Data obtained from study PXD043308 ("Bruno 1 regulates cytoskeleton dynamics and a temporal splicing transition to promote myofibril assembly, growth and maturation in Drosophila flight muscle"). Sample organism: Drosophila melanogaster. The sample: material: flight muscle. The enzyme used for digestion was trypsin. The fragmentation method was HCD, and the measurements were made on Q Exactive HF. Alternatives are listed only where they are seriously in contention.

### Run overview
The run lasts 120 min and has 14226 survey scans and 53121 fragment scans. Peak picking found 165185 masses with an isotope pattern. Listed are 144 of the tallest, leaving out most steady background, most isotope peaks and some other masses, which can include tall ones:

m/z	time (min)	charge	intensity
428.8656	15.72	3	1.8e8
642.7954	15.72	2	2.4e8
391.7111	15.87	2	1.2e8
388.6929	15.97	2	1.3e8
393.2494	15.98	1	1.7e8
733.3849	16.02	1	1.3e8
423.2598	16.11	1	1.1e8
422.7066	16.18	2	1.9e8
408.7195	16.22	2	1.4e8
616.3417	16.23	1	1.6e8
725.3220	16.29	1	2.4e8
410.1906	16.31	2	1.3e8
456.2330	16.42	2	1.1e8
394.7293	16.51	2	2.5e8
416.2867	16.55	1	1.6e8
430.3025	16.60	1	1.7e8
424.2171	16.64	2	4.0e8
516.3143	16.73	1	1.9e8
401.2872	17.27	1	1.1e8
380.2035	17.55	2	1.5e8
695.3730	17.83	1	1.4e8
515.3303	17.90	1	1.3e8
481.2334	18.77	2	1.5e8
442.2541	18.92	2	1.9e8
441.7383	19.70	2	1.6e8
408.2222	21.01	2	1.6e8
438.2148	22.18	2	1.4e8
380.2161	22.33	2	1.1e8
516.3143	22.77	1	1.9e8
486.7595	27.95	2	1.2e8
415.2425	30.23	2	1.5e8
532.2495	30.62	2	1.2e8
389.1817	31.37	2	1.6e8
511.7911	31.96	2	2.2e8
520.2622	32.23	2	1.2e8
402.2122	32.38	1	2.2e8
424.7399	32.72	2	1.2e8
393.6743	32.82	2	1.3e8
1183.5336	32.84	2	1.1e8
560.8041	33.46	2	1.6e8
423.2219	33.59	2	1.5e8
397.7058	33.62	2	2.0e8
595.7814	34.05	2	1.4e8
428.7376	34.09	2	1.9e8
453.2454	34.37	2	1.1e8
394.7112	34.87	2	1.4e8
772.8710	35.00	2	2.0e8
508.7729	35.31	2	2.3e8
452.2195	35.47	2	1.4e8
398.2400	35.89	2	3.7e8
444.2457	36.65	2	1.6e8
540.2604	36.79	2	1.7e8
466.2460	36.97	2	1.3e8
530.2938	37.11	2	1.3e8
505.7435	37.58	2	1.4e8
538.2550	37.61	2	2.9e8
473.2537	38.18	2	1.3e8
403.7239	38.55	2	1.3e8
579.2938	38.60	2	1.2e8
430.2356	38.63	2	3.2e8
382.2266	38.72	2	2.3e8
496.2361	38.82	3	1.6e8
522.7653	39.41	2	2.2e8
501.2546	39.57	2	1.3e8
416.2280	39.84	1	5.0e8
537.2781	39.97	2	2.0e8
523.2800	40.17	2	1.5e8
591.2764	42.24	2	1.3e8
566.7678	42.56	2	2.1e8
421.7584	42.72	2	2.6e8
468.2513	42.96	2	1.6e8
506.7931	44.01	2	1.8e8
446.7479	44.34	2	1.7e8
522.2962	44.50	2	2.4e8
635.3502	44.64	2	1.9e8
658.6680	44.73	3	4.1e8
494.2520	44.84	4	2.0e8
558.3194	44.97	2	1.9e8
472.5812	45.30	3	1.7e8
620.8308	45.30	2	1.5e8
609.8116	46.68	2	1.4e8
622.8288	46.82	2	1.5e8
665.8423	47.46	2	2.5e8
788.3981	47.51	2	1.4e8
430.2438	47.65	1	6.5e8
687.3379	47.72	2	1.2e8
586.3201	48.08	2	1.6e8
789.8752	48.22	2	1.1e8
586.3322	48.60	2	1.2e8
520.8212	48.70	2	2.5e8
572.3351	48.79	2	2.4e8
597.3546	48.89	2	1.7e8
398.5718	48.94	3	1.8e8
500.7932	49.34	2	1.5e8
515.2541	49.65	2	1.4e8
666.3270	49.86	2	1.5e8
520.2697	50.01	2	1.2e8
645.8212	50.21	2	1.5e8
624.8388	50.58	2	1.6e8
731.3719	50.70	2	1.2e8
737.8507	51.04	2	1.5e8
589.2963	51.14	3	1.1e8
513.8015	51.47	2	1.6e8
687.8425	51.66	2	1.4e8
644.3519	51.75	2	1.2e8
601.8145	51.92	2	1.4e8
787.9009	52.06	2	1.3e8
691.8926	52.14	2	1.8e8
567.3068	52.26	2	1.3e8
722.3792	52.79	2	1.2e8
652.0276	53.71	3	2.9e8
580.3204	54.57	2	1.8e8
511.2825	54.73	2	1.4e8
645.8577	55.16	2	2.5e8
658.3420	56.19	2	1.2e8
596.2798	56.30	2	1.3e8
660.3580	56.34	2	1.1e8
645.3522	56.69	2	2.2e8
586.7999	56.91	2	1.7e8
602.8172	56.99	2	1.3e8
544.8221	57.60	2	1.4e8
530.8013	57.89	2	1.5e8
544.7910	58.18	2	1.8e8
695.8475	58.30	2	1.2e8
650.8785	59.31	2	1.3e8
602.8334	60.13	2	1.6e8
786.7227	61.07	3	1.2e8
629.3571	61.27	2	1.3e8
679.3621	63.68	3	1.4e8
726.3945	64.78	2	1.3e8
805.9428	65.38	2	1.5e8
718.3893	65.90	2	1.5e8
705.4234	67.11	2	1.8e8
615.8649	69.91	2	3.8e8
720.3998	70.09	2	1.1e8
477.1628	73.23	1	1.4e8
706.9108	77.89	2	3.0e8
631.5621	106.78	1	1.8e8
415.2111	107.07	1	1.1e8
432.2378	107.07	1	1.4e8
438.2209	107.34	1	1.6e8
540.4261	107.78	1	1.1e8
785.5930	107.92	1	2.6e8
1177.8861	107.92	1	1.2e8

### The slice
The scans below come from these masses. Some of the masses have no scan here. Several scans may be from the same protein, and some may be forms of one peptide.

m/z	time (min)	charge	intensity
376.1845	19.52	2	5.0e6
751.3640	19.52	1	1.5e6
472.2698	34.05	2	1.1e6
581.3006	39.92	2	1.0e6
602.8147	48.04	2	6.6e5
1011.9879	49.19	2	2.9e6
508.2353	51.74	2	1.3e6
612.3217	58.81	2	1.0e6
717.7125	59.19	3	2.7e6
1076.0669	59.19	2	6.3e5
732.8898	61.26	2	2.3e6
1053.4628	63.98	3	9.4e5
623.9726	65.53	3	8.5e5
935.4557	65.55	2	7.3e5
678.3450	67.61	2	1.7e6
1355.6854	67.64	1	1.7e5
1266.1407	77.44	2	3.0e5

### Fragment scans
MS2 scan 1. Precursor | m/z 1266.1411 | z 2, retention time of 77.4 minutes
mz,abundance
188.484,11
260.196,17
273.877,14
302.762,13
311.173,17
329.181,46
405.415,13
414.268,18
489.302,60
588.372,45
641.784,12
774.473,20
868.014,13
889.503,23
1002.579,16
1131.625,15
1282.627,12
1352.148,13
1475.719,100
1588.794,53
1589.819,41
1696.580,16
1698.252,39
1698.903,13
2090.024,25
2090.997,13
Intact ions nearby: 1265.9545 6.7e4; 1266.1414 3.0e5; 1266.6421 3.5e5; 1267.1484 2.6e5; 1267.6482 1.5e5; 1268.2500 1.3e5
Explained peaks: 260.196 [y2], 311.173 [b4-H2O], 329.181 [b4], 489.302 [y4], 588.372 [y5], 774.473 [y7], 889.503 [y8], 1002.579 [y9], 1131.625 [y10], 1475.719 [y13], 1588.794 [y14], 2090.024 [y19]
Match: SALGIGSDELLNDDEIDSVVTQLK, probability 90%

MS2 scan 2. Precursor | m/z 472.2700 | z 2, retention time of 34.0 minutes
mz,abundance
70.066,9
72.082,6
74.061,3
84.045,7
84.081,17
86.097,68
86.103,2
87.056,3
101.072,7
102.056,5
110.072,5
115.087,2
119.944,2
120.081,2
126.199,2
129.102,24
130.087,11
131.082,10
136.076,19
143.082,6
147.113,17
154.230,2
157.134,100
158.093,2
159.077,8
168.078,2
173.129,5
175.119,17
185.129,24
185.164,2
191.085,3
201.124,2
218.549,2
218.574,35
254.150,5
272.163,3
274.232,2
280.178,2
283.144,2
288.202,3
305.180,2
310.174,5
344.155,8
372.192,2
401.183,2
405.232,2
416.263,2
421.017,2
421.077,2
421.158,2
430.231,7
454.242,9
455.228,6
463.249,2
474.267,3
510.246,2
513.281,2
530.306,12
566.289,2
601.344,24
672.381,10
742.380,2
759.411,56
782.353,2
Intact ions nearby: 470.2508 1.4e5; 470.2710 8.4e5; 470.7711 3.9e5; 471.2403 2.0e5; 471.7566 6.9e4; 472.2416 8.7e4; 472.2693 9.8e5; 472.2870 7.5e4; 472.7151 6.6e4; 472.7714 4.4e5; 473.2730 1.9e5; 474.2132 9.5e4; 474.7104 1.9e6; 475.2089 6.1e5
Explained peaks: 84.045 [imm(Q-NH3)], 86.097 [imm(L/I)], 87.056 [imm(N)], 101.072 [imm(Q)], 115.087 [AA-CO internal], 131.082 [SA-CO internal], 143.082 [AA internal], 157.134 [a2], 158.093 [y1-NH3], 159.077 [SA internal], 173.129 [IS-CO internal], 175.119 [y1], 185.129 [b2], 201.124 [IS internal], 254.150 [b3-H2O], 272.163 [b3], 288.202 [y2], 344.155 [SAAN internal], 416.263 [y3], 513.281 [y4-NH3], 530.306 [y4], 601.344 [y5], 672.381 [y6], 742.380 [y7-NH3], 759.411 [y7]
Match: AISAANQIR, probability 99%

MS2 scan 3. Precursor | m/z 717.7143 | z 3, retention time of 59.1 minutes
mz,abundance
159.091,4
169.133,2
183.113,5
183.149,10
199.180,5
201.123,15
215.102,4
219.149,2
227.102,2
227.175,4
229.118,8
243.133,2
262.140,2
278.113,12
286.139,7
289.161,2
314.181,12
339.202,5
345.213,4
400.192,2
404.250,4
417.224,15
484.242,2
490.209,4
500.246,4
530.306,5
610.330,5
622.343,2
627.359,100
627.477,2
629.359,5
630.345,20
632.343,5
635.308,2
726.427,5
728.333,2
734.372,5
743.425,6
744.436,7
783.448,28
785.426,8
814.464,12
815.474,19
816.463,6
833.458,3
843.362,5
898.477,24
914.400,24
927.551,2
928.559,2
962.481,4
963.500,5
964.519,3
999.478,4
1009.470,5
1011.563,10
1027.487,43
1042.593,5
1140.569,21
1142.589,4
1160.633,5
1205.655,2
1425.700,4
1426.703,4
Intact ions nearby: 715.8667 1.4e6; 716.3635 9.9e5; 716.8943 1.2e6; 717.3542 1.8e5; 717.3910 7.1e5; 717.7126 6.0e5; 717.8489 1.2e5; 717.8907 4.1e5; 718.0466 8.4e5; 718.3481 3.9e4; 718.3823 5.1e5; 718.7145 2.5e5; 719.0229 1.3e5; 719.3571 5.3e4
Explained peaks: 199.180 [II-CO internal], 201.123 [ID-CO internal], 219.149 [a2], 227.175 [II internal], 229.118 [ID internal], 286.139 [IDG internal], 289.161 [y3], 314.181 [y6(2+)], 339.202 [PIQ internal], 400.192 [y4-NH3], 417.224 [y4], 530.306 [y5], 610.330 [y6-NH3], 627.359 [y6], 726.427 [y7], 728.333 [b6], 783.448 [y8], 843.362 [b7], 898.477 [y9], 914.400 [b8], 1009.470 [b9-H2O], 1011.563 [y10], 1027.487 [b9], 1140.569 [b10], 1425.700 [b13], 1426.703 [b13+i]
Match: FVNEHTDAIIIDGVPIQGGR, probability 99%

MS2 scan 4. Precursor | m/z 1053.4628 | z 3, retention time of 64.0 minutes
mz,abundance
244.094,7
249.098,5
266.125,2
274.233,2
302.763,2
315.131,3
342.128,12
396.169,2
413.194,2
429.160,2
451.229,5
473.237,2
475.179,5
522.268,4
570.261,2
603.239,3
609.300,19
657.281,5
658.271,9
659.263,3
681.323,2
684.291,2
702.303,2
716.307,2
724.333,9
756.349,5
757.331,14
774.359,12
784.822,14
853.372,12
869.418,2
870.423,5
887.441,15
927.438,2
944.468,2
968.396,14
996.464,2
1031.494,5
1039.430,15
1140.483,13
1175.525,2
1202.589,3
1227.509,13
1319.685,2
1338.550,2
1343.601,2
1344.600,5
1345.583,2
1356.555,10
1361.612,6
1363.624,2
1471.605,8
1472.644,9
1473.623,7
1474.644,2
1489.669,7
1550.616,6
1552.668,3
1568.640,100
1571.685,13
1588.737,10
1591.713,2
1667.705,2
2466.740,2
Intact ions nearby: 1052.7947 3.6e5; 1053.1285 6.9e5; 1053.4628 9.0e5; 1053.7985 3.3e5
Explained peaks: 244.094 [DQ internal], 249.098 [b2-NH3], 266.125 [b2], 315.131 [ADQ internal], 342.128 [PDE internal], 396.169 [b3-NH3], 413.194 [b3], 429.160 [PDES internal], 451.229 [y3], 522.268 [y4], 609.300 [y5], 657.281 [b5-H2O], 658.271 [b5-NH3], 724.333 [y6], 756.349 [b6-H2O], 757.331 [b6-NH3], 774.359 [b6], 784.822 [y14(2+)], 853.372 [y7], 870.423 [b7-NH3], 887.441 [b7], 927.438 [b8-NH3], 944.468 [b8], 968.396 [y8], 1031.494 [b9], 1039.430 [y9], 1140.483 [y10], 1227.509 [y11], 1338.550 [y12-H2O], 1343.601 [b13-H2O], 1344.600 [b13-NH3], 1356.555 [y12], 1361.612 [b13], 1472.644 [b14-NH3], 1489.669 [b14], 1550.616 [y14-H2O], 1568.640 [y14], 1588.737 [b15], 1667.705 [y15]
Match: QHFFDVLGSGSADQVPDESTADEDSAFER isolated at M+2, probability 99%

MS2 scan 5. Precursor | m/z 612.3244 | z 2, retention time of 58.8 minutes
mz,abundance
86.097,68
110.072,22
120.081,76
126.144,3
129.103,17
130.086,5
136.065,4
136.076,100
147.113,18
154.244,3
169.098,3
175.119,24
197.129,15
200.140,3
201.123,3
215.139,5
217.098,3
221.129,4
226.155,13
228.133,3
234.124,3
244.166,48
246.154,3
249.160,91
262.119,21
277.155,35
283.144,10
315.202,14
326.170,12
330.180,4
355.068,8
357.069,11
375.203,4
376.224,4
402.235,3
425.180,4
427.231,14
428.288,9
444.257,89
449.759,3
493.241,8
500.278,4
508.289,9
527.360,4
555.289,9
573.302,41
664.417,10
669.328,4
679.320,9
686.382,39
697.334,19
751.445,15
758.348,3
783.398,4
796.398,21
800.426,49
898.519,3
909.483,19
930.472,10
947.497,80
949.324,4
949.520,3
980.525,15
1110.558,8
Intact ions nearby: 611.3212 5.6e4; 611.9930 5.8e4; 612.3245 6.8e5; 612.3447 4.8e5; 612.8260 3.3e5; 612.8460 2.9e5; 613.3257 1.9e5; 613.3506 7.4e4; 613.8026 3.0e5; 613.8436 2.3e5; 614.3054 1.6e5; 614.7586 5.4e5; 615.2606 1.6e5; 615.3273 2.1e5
Explained peaks: 86.097 [imm(L/I)], 120.081 [imm(F)], 136.076 [imm(Y)], 175.119 [y1], 200.140 [NL-CO internal], 228.133 [NL internal], 234.124 [FN-CO internal], 246.154 [y2], 249.160 [a2], 262.119 [FN internal], 277.155 [b2], 330.180 [y3-NH3], 375.203 [FNL internal], 425.180 [YFN internal], 427.231 [y4-NH3], 444.257 [y4], 555.289 [y5-H2O], 573.302 [y5], 686.382 [y6], 783.398 [y7-NH3], 800.426 [y7], 930.472 [y8-NH3], 947.497 [y8], 1110.558 [y9]
Match: LYFNLEPTAR, probability 99%

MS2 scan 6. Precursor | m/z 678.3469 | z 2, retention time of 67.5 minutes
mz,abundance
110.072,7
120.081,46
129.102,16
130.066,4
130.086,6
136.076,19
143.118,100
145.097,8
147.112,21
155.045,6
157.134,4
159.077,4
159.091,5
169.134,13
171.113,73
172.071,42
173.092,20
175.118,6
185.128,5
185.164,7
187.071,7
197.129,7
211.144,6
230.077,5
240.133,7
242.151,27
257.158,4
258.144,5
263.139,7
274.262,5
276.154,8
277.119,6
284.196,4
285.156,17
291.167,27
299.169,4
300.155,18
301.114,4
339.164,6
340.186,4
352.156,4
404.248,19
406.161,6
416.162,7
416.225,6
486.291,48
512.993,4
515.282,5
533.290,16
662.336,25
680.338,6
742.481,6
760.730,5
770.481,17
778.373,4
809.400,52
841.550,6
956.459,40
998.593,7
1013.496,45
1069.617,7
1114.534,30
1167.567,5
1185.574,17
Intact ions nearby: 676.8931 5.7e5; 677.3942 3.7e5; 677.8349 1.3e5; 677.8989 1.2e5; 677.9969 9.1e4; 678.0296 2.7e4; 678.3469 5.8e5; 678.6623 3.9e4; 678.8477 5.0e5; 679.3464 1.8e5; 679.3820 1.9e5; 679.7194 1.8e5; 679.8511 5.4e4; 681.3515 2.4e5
Explained peaks: 120.081 [imm(F)], 129.102 [y1-H2O], 130.086 [y1-NH3], 143.118 [a2], 145.097 [AT-CO internal], 147.112 [y1], 157.134 [LA-CO internal], 159.077 [TG internal], 171.113 [b2], 173.092 [AT internal], 185.128 [LA internal], 240.133 [LGS-H2O internal], 242.151 [b3], 258.144 [LGS internal], 277.119 [FE internal], 291.167 [y3], 300.155 [ELG internal], 404.248 [y4], 406.161 [FEE internal], 515.282 [y5-H2O], 533.290 [y5], 662.336 [y6], 809.400 [y7], 956.459 [y8], 1013.496 [y9], 1114.534 [y10], 1167.567 [y11-H2O], 1185.574 [y11]
Match: GLATGFFEELGSK, probability 99%

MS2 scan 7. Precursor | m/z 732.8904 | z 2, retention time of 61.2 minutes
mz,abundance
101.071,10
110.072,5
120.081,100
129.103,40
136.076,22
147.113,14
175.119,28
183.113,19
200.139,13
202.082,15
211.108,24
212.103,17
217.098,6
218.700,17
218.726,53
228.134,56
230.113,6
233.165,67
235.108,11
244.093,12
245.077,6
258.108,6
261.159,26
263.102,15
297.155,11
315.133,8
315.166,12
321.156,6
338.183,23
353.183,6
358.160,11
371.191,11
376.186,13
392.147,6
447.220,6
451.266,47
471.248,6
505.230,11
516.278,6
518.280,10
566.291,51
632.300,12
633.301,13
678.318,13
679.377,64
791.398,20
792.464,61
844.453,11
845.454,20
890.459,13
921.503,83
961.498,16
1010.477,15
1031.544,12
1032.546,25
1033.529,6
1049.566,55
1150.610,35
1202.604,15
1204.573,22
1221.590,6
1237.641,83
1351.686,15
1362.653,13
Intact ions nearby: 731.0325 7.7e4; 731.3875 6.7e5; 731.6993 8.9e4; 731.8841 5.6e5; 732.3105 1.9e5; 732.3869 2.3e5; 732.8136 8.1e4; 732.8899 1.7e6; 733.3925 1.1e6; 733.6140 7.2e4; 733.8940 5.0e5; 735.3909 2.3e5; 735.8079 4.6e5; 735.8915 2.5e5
Explained peaks: 101.071 [imm(Q)], 136.076 [imm(Y)], 175.119 [y1], 200.139 [a2], 202.082 [NS internal], 211.108 [b2-NH3], 212.103 [TQ-H2O internal], 228.134 [b2], 230.113 [TQ internal], 258.108 [QE internal], 297.155 [b3-H2O], 315.166 [b3], 321.156 [y2-NH3], 338.183 [y2], 353.183 [QEL-H2O internal], 371.191 [QEL internal], 451.266 [y3], 471.248 [ELLD internal], 516.278 [y8-H2O(2+)], 566.291 [y4], 679.377 [y5], 792.464 [y6], 921.503 [y7], 1031.544 [y8-H2O], 1049.566 [y8], 1150.610 [y9], 1237.641 [y10], 1351.686 [y11]
Match: INSTQELLDIYR, probability 99%
Further peaks fit a co-eluting peptide: FINEAVLC[Carbamidomethyl]LEEK/2 at m/z 732.87, with 147.113 [y1], 261.159 [b2], 518.280 [y4], 791.398 [y6], 890.459 [y7], 961.498 [y8]

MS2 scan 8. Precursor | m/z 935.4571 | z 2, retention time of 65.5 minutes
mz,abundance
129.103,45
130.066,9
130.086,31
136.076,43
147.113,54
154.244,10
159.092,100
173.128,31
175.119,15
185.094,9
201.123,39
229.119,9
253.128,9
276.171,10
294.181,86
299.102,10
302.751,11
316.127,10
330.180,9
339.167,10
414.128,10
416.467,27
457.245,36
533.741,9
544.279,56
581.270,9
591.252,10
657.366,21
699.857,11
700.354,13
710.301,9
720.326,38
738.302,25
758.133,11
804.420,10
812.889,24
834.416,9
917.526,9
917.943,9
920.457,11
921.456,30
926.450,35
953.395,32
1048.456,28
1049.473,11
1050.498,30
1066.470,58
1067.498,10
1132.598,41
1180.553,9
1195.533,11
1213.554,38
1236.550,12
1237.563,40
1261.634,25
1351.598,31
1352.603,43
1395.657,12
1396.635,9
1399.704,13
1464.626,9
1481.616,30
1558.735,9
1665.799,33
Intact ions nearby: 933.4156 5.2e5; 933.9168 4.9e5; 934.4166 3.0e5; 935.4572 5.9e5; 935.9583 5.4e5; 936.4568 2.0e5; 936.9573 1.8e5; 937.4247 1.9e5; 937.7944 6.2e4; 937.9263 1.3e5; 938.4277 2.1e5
Explained peaks: 129.103 [y1-H2O], 130.086 [y1-NH3], 136.076 [imm(Y)], 147.113 [y1], 201.123 [a2], 229.119 [b2], 276.171 [y2-H2O], 294.181 [y2], 339.167 [b3-H2O], 457.245 [y3], 533.741 [b9(2+)], 544.279 [y4], 591.252 [b5-H2O], 657.366 [y5], 699.857 [y11(2+)], 700.354 [y11(2+)+i], 738.302 [b6], 804.420 [y6], 812.889 [y13-NH3(2+)], 917.526 [y7], 926.450 [prec-H2O(2+)], 953.395 [b8], 1048.456 [b9-H2O], 1049.473 [b9-NH3], 1066.470 [b9], 1132.598 [y9], 1195.533 [b10-H2O], 1213.554 [b10], 1261.634 [y10], 1395.657 [b12-H2O], 1396.635 [b12-NH3], 1558.735 [b13-H2O]
Match: EVQDHESQLFLSYFK, probability 99%

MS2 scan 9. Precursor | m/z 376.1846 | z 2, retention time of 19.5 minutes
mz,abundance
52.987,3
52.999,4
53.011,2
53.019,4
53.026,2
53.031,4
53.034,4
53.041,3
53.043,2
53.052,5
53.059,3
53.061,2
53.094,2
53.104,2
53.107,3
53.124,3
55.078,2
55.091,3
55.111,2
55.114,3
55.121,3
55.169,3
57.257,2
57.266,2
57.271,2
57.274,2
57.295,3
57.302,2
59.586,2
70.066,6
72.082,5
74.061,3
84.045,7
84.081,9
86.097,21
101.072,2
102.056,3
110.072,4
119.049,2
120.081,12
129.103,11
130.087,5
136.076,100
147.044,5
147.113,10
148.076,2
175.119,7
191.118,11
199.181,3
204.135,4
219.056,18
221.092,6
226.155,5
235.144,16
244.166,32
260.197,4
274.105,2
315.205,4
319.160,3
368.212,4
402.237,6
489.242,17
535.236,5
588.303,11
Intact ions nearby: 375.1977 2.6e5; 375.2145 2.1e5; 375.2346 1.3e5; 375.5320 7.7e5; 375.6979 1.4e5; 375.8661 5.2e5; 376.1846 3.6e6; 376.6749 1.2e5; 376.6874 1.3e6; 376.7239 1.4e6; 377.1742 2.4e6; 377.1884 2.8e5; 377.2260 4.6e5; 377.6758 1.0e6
Explained peaks: 70.066 [imm(P)], 84.045 [imm(E-H2O)], 84.081 [imm(K-NH3)], 102.056 [imm(E)], 129.103 [y1-H2O], 130.087 [y1-NH3], 136.076 [imm(Y)], 147.113 [y1], 221.092 [b2], 226.155 [y2-H2O], 244.166 [y2], 274.105 [GES internal], 315.205 [y3], 402.237 [y4], 588.303 [y6]
Match: YGESAPK, probability 99%

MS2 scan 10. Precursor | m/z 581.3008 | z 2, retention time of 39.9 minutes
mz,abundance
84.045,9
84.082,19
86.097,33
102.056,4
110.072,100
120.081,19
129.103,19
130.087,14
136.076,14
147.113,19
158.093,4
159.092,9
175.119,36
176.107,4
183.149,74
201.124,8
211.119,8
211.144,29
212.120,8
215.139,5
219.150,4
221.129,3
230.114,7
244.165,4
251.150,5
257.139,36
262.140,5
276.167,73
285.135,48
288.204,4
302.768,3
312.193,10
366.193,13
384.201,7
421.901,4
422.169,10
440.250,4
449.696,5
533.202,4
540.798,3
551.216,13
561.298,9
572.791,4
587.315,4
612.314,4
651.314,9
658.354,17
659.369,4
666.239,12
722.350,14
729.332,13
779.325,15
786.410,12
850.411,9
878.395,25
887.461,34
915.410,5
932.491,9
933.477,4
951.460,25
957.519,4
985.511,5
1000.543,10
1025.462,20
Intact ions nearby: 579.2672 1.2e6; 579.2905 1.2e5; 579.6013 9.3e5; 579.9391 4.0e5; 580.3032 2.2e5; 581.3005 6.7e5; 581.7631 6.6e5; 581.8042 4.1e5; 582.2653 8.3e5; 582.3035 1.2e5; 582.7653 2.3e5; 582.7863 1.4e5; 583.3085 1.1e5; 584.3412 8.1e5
Explained peaks: 84.045 [imm(Q-NH3)], 86.097 [imm(L/I)], 158.093 [y1-NH3], 175.119 [y1], 183.149 [a2], 211.144 [b2], 276.167 [y2], 312.193 [b3], 440.250 [b4], 572.791 [prec-NH3(2+)], 587.315 [y5-CH4SO], 651.314 [y5], 658.354 [y6-CH4SO], 722.350 [y6], 786.410 [y7-CH4SO], 850.411 [y7], 887.461 [y8-CH4SO], 951.460 [y8], 1000.543 [y9-CH4SO]
Match: PLTQAM[Oxidation]LDTR, probability 99%

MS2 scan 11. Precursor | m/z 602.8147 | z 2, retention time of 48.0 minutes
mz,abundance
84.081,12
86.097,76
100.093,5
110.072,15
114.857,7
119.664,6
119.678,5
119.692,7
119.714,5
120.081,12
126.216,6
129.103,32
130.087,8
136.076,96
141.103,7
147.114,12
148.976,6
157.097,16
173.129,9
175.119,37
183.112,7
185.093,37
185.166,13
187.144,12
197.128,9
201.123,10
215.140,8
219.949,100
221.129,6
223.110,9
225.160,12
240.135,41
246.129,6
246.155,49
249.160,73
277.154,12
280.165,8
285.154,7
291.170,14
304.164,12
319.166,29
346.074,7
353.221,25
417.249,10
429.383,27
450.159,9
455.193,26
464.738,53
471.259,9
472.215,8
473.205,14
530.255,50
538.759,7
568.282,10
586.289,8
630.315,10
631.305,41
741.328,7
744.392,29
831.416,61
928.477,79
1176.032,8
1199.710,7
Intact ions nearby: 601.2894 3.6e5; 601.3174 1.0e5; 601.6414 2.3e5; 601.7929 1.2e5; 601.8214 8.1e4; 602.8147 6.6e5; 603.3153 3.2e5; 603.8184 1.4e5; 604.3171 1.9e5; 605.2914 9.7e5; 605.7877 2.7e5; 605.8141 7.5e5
Explained peaks: 86.097 [imm(L/I)], 136.076 [imm(Y)], 157.097 [PS-CO internal], 173.129 [SL-CO internal], 175.119 [y1], 183.112 [SL-H2O internal], 185.093 [PS internal], 187.144 [LT-CO internal], 197.128 [LT-H2O internal], 201.123 [SL internal], 215.140 [LT internal], 249.160 [a2], 277.154 [b2], 304.164 [y2], 464.738 [y8(2+)], 530.255 [y4], 631.305 [y5], 744.392 [y6], 831.416 [y7], 928.477 [y8]
Match: LYPSLTPEER, probability 99%

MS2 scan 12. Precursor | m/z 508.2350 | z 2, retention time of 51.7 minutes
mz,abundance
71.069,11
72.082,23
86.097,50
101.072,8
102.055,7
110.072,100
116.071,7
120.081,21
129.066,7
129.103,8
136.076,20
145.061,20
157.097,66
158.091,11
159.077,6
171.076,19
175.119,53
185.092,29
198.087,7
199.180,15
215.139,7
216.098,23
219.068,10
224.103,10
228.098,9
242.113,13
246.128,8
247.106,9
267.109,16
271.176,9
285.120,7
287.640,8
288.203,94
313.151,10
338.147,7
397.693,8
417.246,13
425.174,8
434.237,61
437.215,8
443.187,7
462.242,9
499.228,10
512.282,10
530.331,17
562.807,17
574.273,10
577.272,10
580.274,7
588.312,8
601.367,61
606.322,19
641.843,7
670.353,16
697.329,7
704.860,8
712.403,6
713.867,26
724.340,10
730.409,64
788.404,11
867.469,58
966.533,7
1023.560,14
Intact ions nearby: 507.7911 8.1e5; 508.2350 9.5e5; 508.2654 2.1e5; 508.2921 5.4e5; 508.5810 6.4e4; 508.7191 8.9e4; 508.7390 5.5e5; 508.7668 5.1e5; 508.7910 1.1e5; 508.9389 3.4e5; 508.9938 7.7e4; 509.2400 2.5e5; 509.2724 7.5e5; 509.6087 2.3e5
Explained peaks: 101.072 [a1], 120.081 [imm(F)], 136.076 [imm(Y)], 158.091 [y1-NH3], 175.119 [y1], 462.242 [y3], 499.228 [prec-H2O(2+)], 577.272 [y4], 724.340 [y5]
Match: QYFDTWR, probability 90%

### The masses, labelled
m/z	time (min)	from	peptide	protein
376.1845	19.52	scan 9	YGESAPK	Ccdc56
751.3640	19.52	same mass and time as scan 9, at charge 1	YGESAPK	Ccdc56
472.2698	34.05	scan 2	AISAANQIR	Gel
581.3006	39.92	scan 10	PLTQAM[Oxidation]LDTR	Gel
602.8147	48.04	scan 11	LYPSLTPEER	TotA
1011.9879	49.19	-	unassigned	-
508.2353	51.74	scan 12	QYFDTWR	Gel
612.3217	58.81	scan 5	LYFNLEPTAR	Gel
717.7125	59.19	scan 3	FVNEHTDAIIIDGVPIQGGR	TotA
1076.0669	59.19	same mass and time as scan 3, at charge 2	FVNEHTDAIIIDGVPIQGGR	TotA
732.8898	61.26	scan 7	INSTQELLDIYR	TotA
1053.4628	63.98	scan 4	QHFFDVLGSGSADQVPDESTADEDSAFER isolated at M+2	Gel
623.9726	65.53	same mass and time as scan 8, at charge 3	EVQDHESQLFLSYFK	Gel
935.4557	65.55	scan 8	EVQDHESQLFLSYFK	Gel
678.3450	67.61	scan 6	GLATGFFEELGSK	TotA
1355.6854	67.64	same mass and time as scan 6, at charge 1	GLATGFFEELGSK	TotA
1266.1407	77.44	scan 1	SALGIGSDELLNDDEIDSVVTQLK	Gel

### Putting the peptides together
- Scans 1, 2, 4, 5, 8, 10 and 12: 7 peptides of Gelsolin (Gel, Q07171). These scans cover residues 153-167, 245-253, 276-304, 331-340, 400-406, 418-441 and 738-747 of its 798 residues.
- Scans 3, 6, 7 and 11: 4 peptides of Protein Turandot A (TotA, Q8IN44). These scans cover residues 48-59, 61-70, 76-95 and 110-122 of its 129 residues.